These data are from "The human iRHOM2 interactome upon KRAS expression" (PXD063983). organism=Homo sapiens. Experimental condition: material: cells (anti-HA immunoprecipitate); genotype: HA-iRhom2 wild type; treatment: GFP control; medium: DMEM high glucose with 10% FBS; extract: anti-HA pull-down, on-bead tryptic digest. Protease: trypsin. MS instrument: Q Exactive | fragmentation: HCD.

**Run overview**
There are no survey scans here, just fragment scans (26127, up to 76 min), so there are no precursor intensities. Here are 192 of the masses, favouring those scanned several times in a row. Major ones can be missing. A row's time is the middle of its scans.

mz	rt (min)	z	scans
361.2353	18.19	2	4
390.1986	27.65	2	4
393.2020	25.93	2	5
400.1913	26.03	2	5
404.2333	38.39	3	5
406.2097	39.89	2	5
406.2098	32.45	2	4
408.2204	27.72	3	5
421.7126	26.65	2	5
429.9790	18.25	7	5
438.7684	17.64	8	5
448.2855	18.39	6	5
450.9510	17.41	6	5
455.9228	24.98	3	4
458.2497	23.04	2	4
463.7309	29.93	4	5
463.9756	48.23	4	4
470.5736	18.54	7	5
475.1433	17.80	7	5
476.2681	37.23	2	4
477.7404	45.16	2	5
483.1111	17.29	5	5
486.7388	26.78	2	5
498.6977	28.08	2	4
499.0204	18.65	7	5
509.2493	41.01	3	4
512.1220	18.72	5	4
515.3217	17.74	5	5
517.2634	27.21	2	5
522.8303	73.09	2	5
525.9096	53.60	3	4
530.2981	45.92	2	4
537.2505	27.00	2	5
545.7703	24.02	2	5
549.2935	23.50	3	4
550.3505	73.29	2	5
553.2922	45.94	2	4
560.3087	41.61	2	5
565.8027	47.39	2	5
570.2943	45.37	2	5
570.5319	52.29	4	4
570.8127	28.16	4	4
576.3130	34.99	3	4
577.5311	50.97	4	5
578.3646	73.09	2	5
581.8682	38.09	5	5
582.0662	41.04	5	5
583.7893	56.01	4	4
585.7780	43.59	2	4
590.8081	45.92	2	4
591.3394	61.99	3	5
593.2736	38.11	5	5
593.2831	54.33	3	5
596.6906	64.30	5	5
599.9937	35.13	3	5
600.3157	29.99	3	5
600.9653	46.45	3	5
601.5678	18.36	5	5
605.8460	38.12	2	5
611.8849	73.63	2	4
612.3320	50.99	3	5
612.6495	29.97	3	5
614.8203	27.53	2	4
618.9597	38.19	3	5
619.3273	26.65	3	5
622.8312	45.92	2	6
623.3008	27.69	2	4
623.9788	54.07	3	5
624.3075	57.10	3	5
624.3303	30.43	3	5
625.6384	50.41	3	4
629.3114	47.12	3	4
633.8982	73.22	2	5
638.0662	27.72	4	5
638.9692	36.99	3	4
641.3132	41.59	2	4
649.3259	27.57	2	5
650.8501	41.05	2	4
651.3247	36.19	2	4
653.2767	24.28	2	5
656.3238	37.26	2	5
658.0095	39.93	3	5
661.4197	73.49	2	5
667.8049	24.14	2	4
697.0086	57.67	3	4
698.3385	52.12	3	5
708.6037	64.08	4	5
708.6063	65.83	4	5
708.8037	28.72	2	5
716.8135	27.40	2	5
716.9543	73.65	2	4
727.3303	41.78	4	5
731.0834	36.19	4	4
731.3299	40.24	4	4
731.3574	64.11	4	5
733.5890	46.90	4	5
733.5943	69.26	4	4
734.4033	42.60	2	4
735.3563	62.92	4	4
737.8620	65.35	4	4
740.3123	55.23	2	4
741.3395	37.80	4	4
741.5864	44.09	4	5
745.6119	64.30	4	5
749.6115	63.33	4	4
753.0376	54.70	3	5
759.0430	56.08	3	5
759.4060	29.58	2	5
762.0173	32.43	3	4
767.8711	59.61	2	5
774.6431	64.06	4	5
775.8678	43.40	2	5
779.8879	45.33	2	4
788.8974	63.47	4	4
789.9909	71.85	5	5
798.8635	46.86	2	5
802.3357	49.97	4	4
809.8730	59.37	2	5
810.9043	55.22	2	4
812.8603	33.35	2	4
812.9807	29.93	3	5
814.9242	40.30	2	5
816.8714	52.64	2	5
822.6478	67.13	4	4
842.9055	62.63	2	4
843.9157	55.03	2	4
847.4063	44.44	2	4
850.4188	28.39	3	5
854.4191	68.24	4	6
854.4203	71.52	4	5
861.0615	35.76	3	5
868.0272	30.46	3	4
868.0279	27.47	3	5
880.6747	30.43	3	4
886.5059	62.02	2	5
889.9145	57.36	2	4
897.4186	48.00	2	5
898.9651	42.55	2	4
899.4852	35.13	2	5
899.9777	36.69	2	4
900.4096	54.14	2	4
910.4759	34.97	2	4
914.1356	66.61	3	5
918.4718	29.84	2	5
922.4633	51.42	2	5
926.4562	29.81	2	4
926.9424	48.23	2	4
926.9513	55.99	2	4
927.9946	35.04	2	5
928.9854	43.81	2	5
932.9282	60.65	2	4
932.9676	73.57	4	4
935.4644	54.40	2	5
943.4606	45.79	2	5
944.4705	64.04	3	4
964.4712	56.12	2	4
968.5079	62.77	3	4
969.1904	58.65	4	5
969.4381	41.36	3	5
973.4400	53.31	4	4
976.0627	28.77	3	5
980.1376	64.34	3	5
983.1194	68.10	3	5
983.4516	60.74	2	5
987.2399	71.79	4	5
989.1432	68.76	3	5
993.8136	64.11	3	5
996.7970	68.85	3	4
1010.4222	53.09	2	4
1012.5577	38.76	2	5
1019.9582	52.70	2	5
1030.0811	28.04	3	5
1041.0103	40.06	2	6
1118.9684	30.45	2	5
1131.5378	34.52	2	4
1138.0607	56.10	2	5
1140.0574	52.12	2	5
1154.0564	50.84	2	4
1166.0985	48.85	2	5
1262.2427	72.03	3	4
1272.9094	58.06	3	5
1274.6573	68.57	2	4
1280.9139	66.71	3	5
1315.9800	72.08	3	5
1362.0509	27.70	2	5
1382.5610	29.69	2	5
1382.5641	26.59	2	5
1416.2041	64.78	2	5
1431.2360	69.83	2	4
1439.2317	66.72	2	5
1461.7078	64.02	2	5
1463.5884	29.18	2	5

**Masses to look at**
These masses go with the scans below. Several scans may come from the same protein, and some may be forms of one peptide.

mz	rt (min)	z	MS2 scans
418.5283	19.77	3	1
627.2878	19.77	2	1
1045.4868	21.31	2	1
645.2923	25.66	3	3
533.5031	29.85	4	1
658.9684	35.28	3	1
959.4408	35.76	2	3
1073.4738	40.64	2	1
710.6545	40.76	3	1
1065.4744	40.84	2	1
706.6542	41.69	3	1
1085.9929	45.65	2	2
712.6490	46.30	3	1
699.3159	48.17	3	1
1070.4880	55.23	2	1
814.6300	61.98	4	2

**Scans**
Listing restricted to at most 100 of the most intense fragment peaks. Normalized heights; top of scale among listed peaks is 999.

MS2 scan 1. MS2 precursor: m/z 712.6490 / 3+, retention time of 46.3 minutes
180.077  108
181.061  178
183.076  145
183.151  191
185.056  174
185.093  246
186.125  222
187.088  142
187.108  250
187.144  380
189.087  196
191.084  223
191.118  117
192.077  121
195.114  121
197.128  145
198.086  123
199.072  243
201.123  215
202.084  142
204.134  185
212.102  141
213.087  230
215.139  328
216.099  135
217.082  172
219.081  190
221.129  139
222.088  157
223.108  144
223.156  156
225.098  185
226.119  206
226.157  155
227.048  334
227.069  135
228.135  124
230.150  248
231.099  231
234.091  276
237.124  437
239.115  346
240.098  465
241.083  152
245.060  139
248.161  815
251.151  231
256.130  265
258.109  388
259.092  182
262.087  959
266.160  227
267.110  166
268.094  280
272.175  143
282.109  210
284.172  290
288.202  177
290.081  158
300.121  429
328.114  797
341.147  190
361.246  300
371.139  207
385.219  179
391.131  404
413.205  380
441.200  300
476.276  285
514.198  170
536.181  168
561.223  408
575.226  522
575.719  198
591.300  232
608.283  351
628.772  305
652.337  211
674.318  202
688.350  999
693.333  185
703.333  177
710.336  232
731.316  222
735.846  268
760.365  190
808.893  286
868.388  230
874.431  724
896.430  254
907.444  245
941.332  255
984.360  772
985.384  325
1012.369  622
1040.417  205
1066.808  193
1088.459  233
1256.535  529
Fragment matches: none
Peptide call: unassigned

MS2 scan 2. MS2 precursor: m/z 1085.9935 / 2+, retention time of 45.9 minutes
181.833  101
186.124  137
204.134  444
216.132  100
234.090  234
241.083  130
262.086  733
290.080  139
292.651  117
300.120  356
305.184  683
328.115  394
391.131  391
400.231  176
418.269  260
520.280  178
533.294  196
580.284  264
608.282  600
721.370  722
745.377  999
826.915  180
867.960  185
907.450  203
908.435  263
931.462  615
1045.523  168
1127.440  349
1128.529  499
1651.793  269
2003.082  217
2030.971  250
Fragment matches: none
Peptide call: no reliable match

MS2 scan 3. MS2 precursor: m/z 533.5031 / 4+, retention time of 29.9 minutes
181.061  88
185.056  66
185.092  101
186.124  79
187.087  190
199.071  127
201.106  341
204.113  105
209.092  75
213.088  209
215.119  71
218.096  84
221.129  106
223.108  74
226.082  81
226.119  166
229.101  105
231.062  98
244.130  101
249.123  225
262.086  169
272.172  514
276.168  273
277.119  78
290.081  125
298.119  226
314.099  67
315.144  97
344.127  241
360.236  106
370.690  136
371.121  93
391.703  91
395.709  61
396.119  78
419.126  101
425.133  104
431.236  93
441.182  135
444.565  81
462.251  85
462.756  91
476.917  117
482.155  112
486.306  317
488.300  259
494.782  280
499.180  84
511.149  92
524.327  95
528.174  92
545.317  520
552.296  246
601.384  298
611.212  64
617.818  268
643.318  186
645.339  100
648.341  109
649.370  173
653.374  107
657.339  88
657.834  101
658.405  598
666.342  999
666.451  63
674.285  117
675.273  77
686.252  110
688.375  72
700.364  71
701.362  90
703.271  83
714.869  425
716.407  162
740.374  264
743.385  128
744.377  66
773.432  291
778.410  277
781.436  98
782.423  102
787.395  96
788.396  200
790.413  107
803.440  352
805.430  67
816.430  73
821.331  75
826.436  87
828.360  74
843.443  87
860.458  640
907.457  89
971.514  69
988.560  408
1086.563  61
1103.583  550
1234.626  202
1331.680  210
Fragment matches:
- y_2, 360.236
- y_3, 488.300
- y_4, 545.317
- y_5, 658.405
- y_6, 773.432
- y_7, 860.458
- y_8, 988.560
- y_8^2+, 494.782
- y_9, 1103.583
- y_9^2+, 552.296
- y_10, 1234.626
- y_10^2+, 617.818
- y_11, 1331.680
- y_11^2+, 666.342
- y_11^3+, 444.565
- y_12^2+, 714.869
- y_12^3+, 476.917
- y_13^2+, 743.385
- b_2, 315.144
- b_6, 703.271
- y_7-NH3, 843.443
- y_9-NH3, 1086.563
- y_11-H2O^2+, 657.339
- y_11-NH3^2+, 657.834
- b_2-NH3, 298.119
- b_4-NH3, 528.174
- b_6-NH3, 686.252
- a_6, 675.273
- int(PM-CO), 201.106
- int(PM), 229.101
- int(DD), 231.062
- int(DK), 244.130
- int(PMD), 344.127
- int(PPMD), 441.182
- int(PMDKSD), 674.285
Peptide call: WQDDTGPPMDKSDLGQK(cam)R 70%
Protein: Inactive rhomboid protein 2 (RHBDF2, Q6PJF5), if the peptide is right

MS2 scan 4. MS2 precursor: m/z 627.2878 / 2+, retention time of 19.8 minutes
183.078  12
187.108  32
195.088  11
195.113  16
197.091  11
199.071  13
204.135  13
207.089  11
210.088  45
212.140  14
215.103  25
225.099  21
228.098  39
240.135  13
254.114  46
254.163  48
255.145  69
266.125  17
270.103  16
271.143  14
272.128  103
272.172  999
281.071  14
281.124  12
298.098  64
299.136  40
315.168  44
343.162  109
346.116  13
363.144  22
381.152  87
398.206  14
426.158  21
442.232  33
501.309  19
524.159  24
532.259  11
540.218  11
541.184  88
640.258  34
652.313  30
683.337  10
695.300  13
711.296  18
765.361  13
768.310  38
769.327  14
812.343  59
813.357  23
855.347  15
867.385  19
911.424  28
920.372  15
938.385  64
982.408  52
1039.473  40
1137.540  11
Fragment matches:
- y_2, 272.172
- y_5, 652.313
- y_6, 812.343
- y_7, 911.424
- y_9, 1039.473
- b_2, 215.103
- b_3, 272.128
- b_4, 343.162
- b_5, 442.232
- b_8, 867.385
- b_9, 982.408
- y_2-H2O, 254.163
- y_2-NH3, 255.145
- b_2-H2O, 197.091
- b_3-H2O, 254.114
- a_2, 187.108
- a_4, 315.168
- int(HQ), 266.125
- int(C(cam)H-CO), 270.103
- int(C(cam)H), 298.098
- int(HQD), 381.152
- int(C(cam)HQ), 426.158
- int(C(cam)HQD), 541.184
Peptide call: (+26)-TSGAVC(cam)HQDPR 85%
Protein: Inactive rhomboid protein 2 (RHBDF2, Q6PJF5)

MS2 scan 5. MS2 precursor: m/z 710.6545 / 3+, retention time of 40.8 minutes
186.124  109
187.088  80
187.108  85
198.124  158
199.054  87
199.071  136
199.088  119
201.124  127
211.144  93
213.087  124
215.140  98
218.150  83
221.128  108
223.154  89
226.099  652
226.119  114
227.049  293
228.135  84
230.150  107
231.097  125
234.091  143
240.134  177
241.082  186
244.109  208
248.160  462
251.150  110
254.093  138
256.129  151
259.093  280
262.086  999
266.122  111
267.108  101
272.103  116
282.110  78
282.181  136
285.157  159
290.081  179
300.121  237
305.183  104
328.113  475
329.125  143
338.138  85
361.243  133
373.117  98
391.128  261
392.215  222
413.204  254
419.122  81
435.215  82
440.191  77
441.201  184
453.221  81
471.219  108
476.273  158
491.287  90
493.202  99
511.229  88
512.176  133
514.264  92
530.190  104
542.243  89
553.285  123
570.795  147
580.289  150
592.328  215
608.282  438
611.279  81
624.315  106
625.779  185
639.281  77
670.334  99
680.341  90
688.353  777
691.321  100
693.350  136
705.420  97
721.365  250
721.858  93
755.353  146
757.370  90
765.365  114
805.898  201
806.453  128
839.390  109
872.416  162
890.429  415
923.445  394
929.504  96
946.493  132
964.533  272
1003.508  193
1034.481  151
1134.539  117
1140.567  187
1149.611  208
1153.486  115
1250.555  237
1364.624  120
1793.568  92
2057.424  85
Fragment matches:
- y_2, 248.160
- y_3, 361.243
- y_4, 476.273
- y_6, 688.353
- y_7, 890.429
- y_8, 1003.508
- y_9, 1140.567
- y_9^2+, 570.795
- y_13^2+, 721.858
- y_14^2+, 757.370
- y_15^2+, 805.898
- b_2, 262.086
- b_3, 391.128
- y_2-H2O, 230.150
- y_6-H2O, 670.334
- y_7-H2O, 872.416
- b_3-H2O, 373.117
- a_2, 234.091
- int(PAS), 256.129
- int(PDD), 328.113
- int(C(cam)EE), 419.122
- int(PDDI), 441.201
- int(PASSGA), 471.219
- int(W(ox)PDD), 530.190
- int(PDDIT), 542.243
Peptide call: TC(cam)EEPASSGAHIW(ox)PDDITK 90%
Protein: Inactive rhomboid protein 2 (RHBDF2, Q6PJF5)

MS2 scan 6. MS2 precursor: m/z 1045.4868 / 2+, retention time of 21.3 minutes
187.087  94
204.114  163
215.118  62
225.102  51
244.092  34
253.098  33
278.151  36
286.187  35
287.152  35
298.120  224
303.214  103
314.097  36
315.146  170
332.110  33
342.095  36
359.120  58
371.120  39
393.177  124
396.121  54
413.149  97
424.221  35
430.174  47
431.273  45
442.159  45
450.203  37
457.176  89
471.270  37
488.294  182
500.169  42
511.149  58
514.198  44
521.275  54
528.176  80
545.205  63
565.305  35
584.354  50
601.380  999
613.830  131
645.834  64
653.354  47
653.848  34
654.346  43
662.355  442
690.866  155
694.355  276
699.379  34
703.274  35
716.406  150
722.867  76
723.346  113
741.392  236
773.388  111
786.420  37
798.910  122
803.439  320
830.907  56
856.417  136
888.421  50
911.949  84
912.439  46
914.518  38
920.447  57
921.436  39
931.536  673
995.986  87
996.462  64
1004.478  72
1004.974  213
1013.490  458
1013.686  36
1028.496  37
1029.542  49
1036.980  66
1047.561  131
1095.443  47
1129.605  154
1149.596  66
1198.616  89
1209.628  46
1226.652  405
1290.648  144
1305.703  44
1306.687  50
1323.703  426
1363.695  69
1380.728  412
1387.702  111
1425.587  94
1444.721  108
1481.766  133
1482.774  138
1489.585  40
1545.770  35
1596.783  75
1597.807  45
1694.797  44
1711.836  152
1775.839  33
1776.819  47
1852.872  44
Fragment matches:
- y_2, 303.214
- y_3, 431.273
- y_4, 488.294
- y_5, 601.380
- y_6, 716.406
- y_7, 803.439
- y_8, 931.536
- y_11, 1290.648
- y_11^2+, 645.834
- y_12, 1387.702
- y_12^2+, 694.355
- y_13, 1444.721
- y_13^2+, 722.867
- y_14, 1545.770
- y_14^2+, 773.388
- y_15^2+, 830.907
- y_16, 1775.839
- y_16^2+, 888.421
- b_2, 315.146
- b_3, 430.174
- b_4, 545.205
- b_6, 703.274
- b_13, 1489.585
- y_2-NH3, 286.187
- y_4-NH3, 471.270
- y_5-NH3, 584.354
- y_6-NH3, 699.379
- y_7-NH3, 786.420
- y_8-NH3, 914.518
- y_9-NH3, 1029.542
- y_10-CH4SO, 1129.605
- y_11-CH4SO, 1226.652
- y_11-CH4SO^2+, 613.830
- y_12-CH4SO, 1323.703
- y_12-CH4SO^2+, 662.355
- y_13-CH4SO, 1380.728
- y_13-CH4SO^2+, 690.866
- y_14-CH4SO, 1481.766
- y_14-CH4SO^2+, 741.392
- y_15-CH4SO^2+, 798.910
- y_16-CH4SO, 1711.836
- y_16-CH4SO^2+, 856.417
- b_2-NH3, 298.120
- b_3-NH3, 413.149
- b_4-NH3, 528.176
- b_10-CH4SO, 1095.443
- b_13-CH4SO, 1425.587
- a_2, 287.152
- precursor-CH4SO^2+, 1013.490
- precursor-NH3^2+, 1036.980
- int(QD), 244.092
- int(DDT-H2O), 314.097
- int(DDT), 332.110
- int(QDD), 359.120
- int(PPM(ox)D), 457.176
- y_14-CH4SO isotope, 1482.774
Peptide call: WQDDTGPPM(ox)DKSDLGQKR 99%
Protein: Inactive rhomboid protein 2 (RHBDF2, Q6PJF5)

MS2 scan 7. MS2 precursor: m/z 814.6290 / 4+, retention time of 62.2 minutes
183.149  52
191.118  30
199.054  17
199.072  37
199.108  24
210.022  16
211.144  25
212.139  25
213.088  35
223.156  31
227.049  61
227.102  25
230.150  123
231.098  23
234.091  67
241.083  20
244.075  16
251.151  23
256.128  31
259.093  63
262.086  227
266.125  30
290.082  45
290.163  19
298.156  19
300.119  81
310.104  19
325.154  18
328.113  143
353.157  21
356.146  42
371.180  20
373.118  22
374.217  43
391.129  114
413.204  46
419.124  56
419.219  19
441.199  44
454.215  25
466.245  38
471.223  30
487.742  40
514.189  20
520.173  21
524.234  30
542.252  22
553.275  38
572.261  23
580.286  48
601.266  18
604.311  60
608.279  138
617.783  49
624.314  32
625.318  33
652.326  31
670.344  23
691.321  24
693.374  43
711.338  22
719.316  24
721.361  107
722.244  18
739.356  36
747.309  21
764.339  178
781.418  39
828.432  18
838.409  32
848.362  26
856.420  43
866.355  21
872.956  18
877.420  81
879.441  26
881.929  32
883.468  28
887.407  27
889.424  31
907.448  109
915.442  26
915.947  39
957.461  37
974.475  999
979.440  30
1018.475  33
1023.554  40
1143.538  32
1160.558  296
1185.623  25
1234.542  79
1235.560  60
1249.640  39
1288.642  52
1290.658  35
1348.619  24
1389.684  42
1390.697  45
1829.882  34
Fragment matches:
- y_3, 374.217
- y_5, 604.311
- y_6, 764.339
- y_7, 877.420
- y_8, 974.475
- y_8^2+, 487.742
- y_9, 1160.558
- y_10, 1288.642
- y_11, 1389.684
- y_15, 1829.882
- y_15^2+, 915.442
- b_2, 262.086
- b_3, 391.129
- b_4, 520.173
- y_6-NH3, 747.309
- y_8-NH3, 957.461
- y_9-NH3, 1143.538
- y_9-NH3^2+, 572.261
- b_2-H2O, 244.075
- b_3-H2O, 373.118
- a_2, 234.091
- int(PI-CO), 183.149
- int(EP-CO), 199.108
- int(PI), 211.144
- int(TK-H2O), 212.139
- int(PD), 213.088
- int(HI-CO), 223.156
- int(EP), 227.102
- int(TK), 230.150
- int(TE), 231.098
- int(EE-H2O), 241.083
- int(HI), 251.151
- int(PAS), 256.128
- int(EE), 259.093
- int(GAH), 266.125
- int(C(cam)E), 290.082
- int(PDD), 328.113
- int(SGAH), 353.157
- int(EEP), 356.146
- int(C(cam)EE), 419.124
- int(PDDI), 441.199
- int(PASSGA), 471.223
- int(PIC(cam)TE), 601.266
- int(PDDITK), 670.344
- y_15^2+ isotope, 915.947
- y_11 isotope, 1390.697
Peptide call: TC(cam)EEPASSGAHIWPDDITKWPIC(cam)TEQAR 90%
Protein: Inactive rhomboid protein 2 (RHBDF2, Q6PJF5)

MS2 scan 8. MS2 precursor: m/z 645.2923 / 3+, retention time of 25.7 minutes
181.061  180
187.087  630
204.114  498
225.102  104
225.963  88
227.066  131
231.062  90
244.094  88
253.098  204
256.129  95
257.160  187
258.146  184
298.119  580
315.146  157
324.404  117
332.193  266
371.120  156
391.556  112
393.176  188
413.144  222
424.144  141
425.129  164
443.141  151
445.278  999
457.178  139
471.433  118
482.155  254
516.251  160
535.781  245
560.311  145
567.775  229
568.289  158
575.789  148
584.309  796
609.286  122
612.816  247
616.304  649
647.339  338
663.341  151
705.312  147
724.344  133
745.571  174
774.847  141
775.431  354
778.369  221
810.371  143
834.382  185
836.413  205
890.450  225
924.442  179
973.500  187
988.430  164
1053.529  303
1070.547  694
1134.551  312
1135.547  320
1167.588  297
Relative to scan 6, the neutral mass is about 156.10 Da lighter. Shared peaks include scan 6's b_2. Shifted by that mass: scan 6's y_4 to 332.193 (y_3 here), y_5 to 445.278 (y_4 here), y_6 to 560.311 (y_5 here), y_7 to 647.339 (y_6 here), y_8 to 775.431 (y_7 here).
Fragment matches:
- y_3, 332.193
- y_4, 445.278
- y_5, 560.311
- y_6, 647.339
- y_7, 775.431
- y_8, 890.450
- y_10, 1134.551
- y_10^2+, 567.775
- y_11^2+, 616.304
- y_15^2+, 810.371
- b_2, 315.146
- y_2-H2O, 257.160
- y_2-NH3, 258.146
- y_9-CH4SO, 973.500
- y_10-CH4SO, 1070.547
- y_10-CH4SO^2+, 535.781
- y_11-CH4SO^2+, 584.309
- y_15-CH4SO^2+, 778.369
- b_2-NH3, 298.119
- b_3-NH3, 413.144
- int(TGP), 256.129
- int(PPM(ox)D), 457.178
- y_10 isotope, 1135.547
Peptide call: WQDDTGPPM(ox)DKSDLGQK 99%
Protein: Inactive rhomboid protein 2 (RHBDF2, Q6PJF5)

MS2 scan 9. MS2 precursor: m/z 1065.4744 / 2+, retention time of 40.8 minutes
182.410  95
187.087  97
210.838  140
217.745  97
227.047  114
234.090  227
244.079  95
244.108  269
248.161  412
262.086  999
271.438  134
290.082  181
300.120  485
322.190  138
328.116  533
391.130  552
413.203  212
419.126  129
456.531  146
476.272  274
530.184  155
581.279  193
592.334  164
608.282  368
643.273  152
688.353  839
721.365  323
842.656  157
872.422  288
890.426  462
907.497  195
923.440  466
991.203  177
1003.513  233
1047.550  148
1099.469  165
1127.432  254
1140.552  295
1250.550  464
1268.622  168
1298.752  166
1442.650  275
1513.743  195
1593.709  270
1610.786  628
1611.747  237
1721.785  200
Same neutral mass as scan 5, at another charge and at about the same time. Shared peaks include scan 5's b_2, b_3, y_2, y_4, y_6, y_7 and y_8.
Fragment matches:
- y_2, 248.161
- y_4, 476.272
- y_6, 688.353
- y_7, 890.426
- y_8, 1003.513
- y_11, 1268.622
- y_14, 1513.743
- y_15, 1610.786
- b_2, 262.086
- b_3, 391.130
- b_11, 1127.432
- y_7-H2O, 872.422
- b_2-H2O, 244.079
- a_2, 234.090
- int(C(cam)E), 290.082
- int(AHI), 322.190
- int(PDD), 328.116
- int(C(cam)EE), 419.126
Peptide call: TC(cam)EEPASSGAHIW(ox)PDDITK 75%
Protein: Inactive rhomboid protein 2 (RHBDF2, Q6PJF5), if the peptide is right

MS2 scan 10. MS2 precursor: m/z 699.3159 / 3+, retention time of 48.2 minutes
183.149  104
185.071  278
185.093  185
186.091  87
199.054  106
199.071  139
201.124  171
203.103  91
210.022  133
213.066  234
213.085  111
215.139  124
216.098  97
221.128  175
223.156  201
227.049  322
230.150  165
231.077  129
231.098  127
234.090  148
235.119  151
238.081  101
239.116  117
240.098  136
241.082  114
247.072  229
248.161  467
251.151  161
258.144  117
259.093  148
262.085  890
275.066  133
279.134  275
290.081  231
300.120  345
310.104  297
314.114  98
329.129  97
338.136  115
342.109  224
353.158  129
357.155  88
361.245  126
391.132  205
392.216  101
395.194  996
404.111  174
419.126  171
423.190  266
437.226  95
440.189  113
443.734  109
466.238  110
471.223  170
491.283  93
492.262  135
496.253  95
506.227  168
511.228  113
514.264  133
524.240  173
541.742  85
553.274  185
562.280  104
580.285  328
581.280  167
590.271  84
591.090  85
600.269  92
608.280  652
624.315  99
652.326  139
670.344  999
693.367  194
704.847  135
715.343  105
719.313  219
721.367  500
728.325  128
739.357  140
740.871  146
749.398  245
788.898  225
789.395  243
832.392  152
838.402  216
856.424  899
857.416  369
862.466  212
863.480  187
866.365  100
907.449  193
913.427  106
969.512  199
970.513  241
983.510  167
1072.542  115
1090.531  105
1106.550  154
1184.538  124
Fragment matches:
- y_2, 248.161
- y_3, 361.245
- y_6, 670.344
- y_7, 856.424
- y_8, 969.512
- y_9, 1106.550
- y_13^2+, 704.847
- y_15^2+, 788.898
- b_2, 262.085
- b_3, 391.132
- y_2-H2O, 230.150
- y_6-H2O, 652.326
- y_7-H2O, 838.402
- a_2, 234.090
- int(SGA), 216.098
- int(PD(-h2o)D), 310.104
- int(SGAH), 353.158
- int(C(cam)EE), 419.126
- int(PD(-h2o)DI), 423.190
- int(PASSGA), 471.223
- int(PD(-h2o)DIT), 524.240
- y_15^2+ isotope, 789.395
- y_8 isotope, 970.513
Peptide call: TC(cam)EEPASSGAHIWPD(-h2o)DITK 45%; or TC(cam)EEPASSGAHIWPDD(-h2o)ITK 40%
The fragments leave the site open.
Protein: Inactive rhomboid protein 2 (RHBDF2, Q6PJF5)

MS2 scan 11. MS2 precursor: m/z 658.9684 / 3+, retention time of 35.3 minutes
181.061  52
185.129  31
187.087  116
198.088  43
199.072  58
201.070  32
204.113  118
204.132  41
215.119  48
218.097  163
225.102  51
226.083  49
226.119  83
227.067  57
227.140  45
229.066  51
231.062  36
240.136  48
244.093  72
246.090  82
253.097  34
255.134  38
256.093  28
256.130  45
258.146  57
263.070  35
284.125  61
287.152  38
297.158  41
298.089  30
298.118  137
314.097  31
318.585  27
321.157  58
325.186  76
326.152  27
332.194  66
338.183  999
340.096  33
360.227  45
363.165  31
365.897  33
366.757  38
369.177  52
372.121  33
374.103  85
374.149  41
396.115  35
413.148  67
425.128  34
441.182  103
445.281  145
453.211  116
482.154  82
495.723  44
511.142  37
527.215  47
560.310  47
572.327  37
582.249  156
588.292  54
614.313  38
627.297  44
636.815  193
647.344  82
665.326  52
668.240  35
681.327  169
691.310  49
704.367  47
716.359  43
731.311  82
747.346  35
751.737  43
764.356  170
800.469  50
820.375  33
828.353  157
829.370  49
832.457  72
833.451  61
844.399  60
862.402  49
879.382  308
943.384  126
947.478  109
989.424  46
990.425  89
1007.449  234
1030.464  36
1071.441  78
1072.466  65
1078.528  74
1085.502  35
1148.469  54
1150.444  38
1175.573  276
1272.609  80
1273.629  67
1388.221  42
Compared with scan 8, the neutral mass is about 41.03 Da heavier. Shared peaks include that scan's y_3, y_4, y_5 and y_6. Shifted by that mass, divided by the ion's charge: scan 8's y_10 to 1175.573, y_10^2+ to 588.292, y_11^2+ to 636.815.
Fragment matches:
- y_3, 332.194
- y_4, 445.281
- y_5, 560.310
- y_6, 647.344
- y_7, 832.457
- y_8, 947.478
- y_9, 1078.528
- y_10, 1175.573
- y_10^2+, 588.292
- y_11, 1272.609
- y_11^2+, 636.815
- y_12^2+, 665.326
- y_2-NH3, 258.146
- y_14-H2O^2+, 764.356
- b_2-NH3, 298.118
- b_3-NH3, 413.148
- a_2, 287.152
- int(TGP), 256.130
- int(PPM), 326.152
- int(PPMD), 441.182
- int(PMDK(cam)SD), 731.311
Peptide call: WQDDTGPPMDK(cam)SDLGQK 70%
Protein: Inactive rhomboid protein 2 (RHBDF2, Q6PJF5), if the peptide is right

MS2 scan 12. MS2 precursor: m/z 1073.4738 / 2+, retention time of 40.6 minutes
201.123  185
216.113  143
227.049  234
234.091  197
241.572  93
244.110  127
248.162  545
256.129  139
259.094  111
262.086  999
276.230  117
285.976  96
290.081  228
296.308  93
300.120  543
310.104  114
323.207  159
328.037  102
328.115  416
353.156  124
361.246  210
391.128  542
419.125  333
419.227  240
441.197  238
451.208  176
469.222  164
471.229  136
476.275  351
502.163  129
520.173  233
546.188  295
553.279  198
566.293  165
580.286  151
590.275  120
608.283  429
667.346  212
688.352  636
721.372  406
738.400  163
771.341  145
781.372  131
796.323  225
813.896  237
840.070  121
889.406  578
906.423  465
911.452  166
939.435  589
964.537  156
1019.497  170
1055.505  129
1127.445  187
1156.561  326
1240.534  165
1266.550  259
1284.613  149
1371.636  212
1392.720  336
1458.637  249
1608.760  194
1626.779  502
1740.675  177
Compared with scan 5, this peptide measures about 15.99 Da heavier. Recurring here: that scan's b_2, b_3, y_2, y_3, y_4 and y_6. Moved by the same mass, divided by the ion's charge: that scan's y_7 to 906.423, y_8 to 1019.497, y_9 to 1156.561, y_15^2+ to 813.896.
Fragment matches:
- y_2, 248.162
- y_3, 361.246
- y_4, 476.275
- y_6, 688.352
- y_7, 906.423
- y_8, 1019.497
- y_9, 1156.561
- y_11, 1284.613
- y_12, 1371.636
- y_15, 1626.779
- y_15^2+, 813.896
- b_2, 262.086
- b_3, 391.128
- b_4, 520.173
- b_11, 1127.445
- b_12, 1240.534
- y_7-NH3, 889.406
- y_15-H2O, 1608.760
- b_4-H2O, 502.163
- a_2, 234.091
- int(PAS), 256.129
- int(EE), 259.094
- int(C(cam)E), 290.081
- int(PDD), 328.115
- int(SGAH), 353.156
- int(C(cam)EE), 419.125
- int(PDDI), 441.197
- int(HIW(diox)), 469.222
- int(W(diox)PDD), 546.188
Peptide call: TC(cam)EEPASSGAHIW(diox)PDDITK 90%
Protein: Inactive rhomboid protein 2 (RHBDF2, Q6PJF5)

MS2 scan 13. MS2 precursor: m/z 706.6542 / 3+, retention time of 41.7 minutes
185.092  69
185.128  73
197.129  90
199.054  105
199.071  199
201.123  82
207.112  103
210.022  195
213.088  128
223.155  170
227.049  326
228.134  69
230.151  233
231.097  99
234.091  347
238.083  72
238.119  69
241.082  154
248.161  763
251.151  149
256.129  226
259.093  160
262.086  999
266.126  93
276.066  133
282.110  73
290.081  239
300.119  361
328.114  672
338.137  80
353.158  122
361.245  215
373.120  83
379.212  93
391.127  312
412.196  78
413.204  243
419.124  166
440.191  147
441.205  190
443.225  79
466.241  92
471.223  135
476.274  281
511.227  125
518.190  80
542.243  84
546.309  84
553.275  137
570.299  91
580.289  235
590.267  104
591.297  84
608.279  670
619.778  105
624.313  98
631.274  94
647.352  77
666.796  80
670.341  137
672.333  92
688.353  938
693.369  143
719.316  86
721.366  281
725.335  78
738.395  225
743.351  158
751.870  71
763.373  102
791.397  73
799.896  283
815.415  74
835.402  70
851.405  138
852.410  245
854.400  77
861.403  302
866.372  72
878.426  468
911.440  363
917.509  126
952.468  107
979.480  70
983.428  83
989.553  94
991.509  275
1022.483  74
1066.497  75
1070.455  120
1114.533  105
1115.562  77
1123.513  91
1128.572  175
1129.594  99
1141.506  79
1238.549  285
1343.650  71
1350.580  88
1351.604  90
Against scan 5, the neutral mass is about 12.00 Da lighter. The peaks in common include that scan's b_2, b_3, y_2, y_3, y_4 and y_6. Shifted by that mass, divided by the ion's charge: that scan's y_7 to 878.426, y_8 to 991.509, y_9 to 1128.572, y_15^2+ to 799.896.
Fragment matches:
- y_2, 248.161
- y_3, 361.245
- y_4, 476.274
- y_5, 591.297
- y_6, 688.353
- y_7, 878.426
- y_8, 991.509
- y_9, 1128.572
- y_12, 1343.650
- y_12^2+, 672.333
- y_15^2+, 799.896
- b_2, 262.086
- b_3, 391.127
- y_2-H2O, 230.151
- y_6-H2O, 670.341
- y_7-NH3, 861.403
- b_3-H2O, 373.120
- a_2, 234.091
- int(PAS-H2O), 238.119
- int(PAS), 256.129
- int(GAH), 266.126
- int(PDD), 328.114
- int(SGAH), 353.158
- int(GAHI), 379.212
- int(C(cam)EE), 419.124
- int(PASSGA), 471.223
- int(W(kyn)PDD), 518.190
- int(PDDIT), 542.243
Peptide call: TC(cam)EEPASSGAHIW(kyn)PDDITK 90%
Protein: Inactive rhomboid protein 2 (RHBDF2, Q6PJF5)

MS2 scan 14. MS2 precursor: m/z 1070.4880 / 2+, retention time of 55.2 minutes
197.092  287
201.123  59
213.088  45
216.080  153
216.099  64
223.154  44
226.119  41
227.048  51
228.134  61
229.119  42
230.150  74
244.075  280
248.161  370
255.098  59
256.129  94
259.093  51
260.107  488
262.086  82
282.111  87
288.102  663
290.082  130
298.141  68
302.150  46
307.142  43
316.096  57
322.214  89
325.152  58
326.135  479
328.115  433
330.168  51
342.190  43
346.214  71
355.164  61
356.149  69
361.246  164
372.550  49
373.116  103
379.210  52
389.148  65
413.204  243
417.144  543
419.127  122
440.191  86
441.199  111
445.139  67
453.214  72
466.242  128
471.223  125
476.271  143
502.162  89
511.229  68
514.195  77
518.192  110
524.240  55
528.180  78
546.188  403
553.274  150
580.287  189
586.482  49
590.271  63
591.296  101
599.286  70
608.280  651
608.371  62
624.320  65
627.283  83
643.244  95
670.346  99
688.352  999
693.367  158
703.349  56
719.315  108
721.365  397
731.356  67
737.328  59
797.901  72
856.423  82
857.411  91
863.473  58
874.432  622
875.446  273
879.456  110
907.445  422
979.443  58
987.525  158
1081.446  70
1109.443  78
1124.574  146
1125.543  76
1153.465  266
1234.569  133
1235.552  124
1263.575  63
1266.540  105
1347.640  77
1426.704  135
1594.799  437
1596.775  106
Relative to scan 12, the neutral mass is about 5.97 Da lighter. Shared peaks include that scan's y_2, y_3, y_4 and y_6.
Fragment matches:
- y_2, 248.161
- y_3, 361.246
- y_4, 476.271
- y_5, 591.296
- y_6, 688.352
- y_7, 874.432
- y_8, 987.525
- y_9, 1124.574
- y_12^2+, 670.346
- y_13, 1426.704
- y_15, 1594.799
- y_15^2+, 797.901
- b_2, 288.102
- b_3, 417.144
- b_4, 546.188
- b_5, 643.244
- b_11, 1153.465
- b_12, 1266.540
- y_2-H2O, 230.150
- y_7-H2O, 856.423
- y_7-NH3, 857.411
- b_4-H2O, 528.180
- a_2, 260.107
- a_3, 389.148
- a_4, 518.192
- int(DI-CO), 201.123
- int(PD), 213.088
- int(SGA), 216.099
- int(DI), 229.119
- int(PAS), 256.129
- int(EE), 259.093
- int(C(cam)E-CO), 262.086
- int(C(cam)E), 290.082
- int(EPA), 298.141
- int(PDD), 328.115
- int(DIT), 330.168
- int(EEP), 356.149
- int(GAHI), 379.210
- int(C(cam)EE), 419.127
- int(PDDI), 441.199
- int(PASSGA), 471.223
- int(WPDD), 514.195
Peptide call: (+26)-TC(cam)EEPASSGAHIWPDDITK 90%
Protein: Inactive rhomboid protein 2 (RHBDF2, Q6PJF5)

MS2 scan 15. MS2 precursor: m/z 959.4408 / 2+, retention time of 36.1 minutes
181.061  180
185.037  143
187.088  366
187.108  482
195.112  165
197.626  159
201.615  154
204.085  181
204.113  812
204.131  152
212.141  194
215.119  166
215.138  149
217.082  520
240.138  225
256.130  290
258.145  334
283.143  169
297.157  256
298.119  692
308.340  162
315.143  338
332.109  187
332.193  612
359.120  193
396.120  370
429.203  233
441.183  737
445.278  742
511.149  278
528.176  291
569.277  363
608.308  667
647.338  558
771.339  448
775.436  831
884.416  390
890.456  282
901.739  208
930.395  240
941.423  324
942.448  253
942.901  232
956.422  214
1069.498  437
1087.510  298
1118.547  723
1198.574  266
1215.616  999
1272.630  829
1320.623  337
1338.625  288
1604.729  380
Relative to scan 8, the neutral mass is about 15.99 Da lighter. The peaks in common include scan 8's b_2, y_3, y_4, y_6, y_7 and y_8. Shifted by that mass, divided by the ion's charge: that scan's y_10 to 1118.547, y_11^2+ to 608.308.
Fragment matches:
- y_3, 332.193
- y_4, 445.278
- y_6, 647.338
- y_7, 775.436
- y_8, 890.456
- y_10, 1118.547
- y_11, 1215.616
- y_11^2+, 608.308
- y_12, 1272.630
- b_2, 315.143
- y_2-NH3, 258.145
- y_11-NH3, 1198.574
- b_2-NH3, 298.119
- b_4-NH3, 528.176
- int(PP), 195.112
- int(DT), 217.082
- int(TGP), 256.130
- int(DDT), 332.109
- int(QDD), 359.120
- int(PPMD), 441.183
- int(PPMDK), 569.277
Peptide call: WQDDTGPPMDKSDLGQK 99%
Protein: Inactive rhomboid protein 2 (RHBDF2, Q6PJF5)

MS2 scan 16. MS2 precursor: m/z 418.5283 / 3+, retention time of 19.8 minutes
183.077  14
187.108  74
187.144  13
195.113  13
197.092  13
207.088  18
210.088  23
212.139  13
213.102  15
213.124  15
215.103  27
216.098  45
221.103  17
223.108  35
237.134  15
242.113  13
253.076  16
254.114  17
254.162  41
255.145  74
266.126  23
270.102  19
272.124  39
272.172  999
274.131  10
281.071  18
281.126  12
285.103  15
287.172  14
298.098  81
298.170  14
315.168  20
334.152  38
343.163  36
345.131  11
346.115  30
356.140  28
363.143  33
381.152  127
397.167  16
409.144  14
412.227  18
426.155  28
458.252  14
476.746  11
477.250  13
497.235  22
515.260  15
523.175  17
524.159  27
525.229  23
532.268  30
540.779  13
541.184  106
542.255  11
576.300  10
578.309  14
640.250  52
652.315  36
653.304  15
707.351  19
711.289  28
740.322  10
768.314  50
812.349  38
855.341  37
Same neutral mass as scan 4, at another charge and at about the same time. The peaks in common include that scan's b_2, b_3, b_4, y_2, y_5 and y_6.
Fragment matches:
- y_2, 272.172
- y_4, 515.260
- y_5, 652.315
- y_6, 812.349
- b_2, 215.103
- b_3, 272.124
- b_4, 343.163
- y_2-H2O, 254.162
- y_2-NH3, 255.145
- b_2-H2O, 197.092
- b_3-H2O, 254.114
- a_2, 187.108
- a_4, 315.168
- int(SGA), 216.098
- int(HQ), 266.126
- int(C(cam)H-CO), 270.102
- int(C(cam)H), 298.098
- int(HQD), 381.152
- int(VC(cam)H), 397.167
- int(C(cam)HQ), 426.155
- int(VC(cam)HQ), 525.229
- int(C(cam)HQD), 541.184
Peptide call: (+26)-TSGAVC(cam)HQDPR 85%
Protein: Inactive rhomboid protein 2 (RHBDF2, Q6PJF5)

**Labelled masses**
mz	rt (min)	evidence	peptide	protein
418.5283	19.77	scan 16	(+26)-TSGAVC(cam)HQDPR	RHBDF2
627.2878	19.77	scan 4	(+26)-TSGAVC(cam)HQDPR	RHBDF2
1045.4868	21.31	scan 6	WQDDTGPPM(ox)DKSDLGQKR	RHBDF2
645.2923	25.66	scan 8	WQDDTGPPM(ox)DKSDLGQK	RHBDF2
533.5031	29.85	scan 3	WQDDTGPPMDKSDLGQK(cam)R (uncertain)	RHBDF2, if the peptide is right
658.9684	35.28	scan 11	WQDDTGPPMDK(cam)SDLGQK (uncertain)	RHBDF2, if the peptide is right
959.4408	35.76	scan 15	WQDDTGPPMDKSDLGQK	RHBDF2
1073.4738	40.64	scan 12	TC(cam)EEPASSGAHIW(diox)PDDITK	RHBDF2
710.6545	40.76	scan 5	TC(cam)EEPASSGAHIW(ox)PDDITK	RHBDF2
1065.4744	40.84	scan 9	TC(cam)EEPASSGAHIW(ox)PDDITK (uncertain)	RHBDF2, if the peptide is right
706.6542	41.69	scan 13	TC(cam)EEPASSGAHIW(kyn)PDDITK	RHBDF2
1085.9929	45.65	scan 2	unknown	-
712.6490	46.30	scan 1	unknown	-
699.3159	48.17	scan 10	TC(cam)EEPASSGAHIWPD(-h2o)DITK (site uncertain)	RHBDF2
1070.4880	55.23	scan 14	(+26)-TC(cam)EEPASSGAHIWPDDITK	RHBDF2
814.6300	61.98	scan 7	TC(cam)EEPASSGAHIWPDDITKWPIC(cam)TEQAR	RHBDF2

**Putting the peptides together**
- Scans 4, 5, 6, 7, 8, 10, 12, 13, 14, 15 and 16: 5 peptides of Inactive rhomboid protein 2 (RHBDF2, Q6PJF5). These scans cover residues 526-582 of its 856 residues. Scans 3, 9 and 11 may belong here too.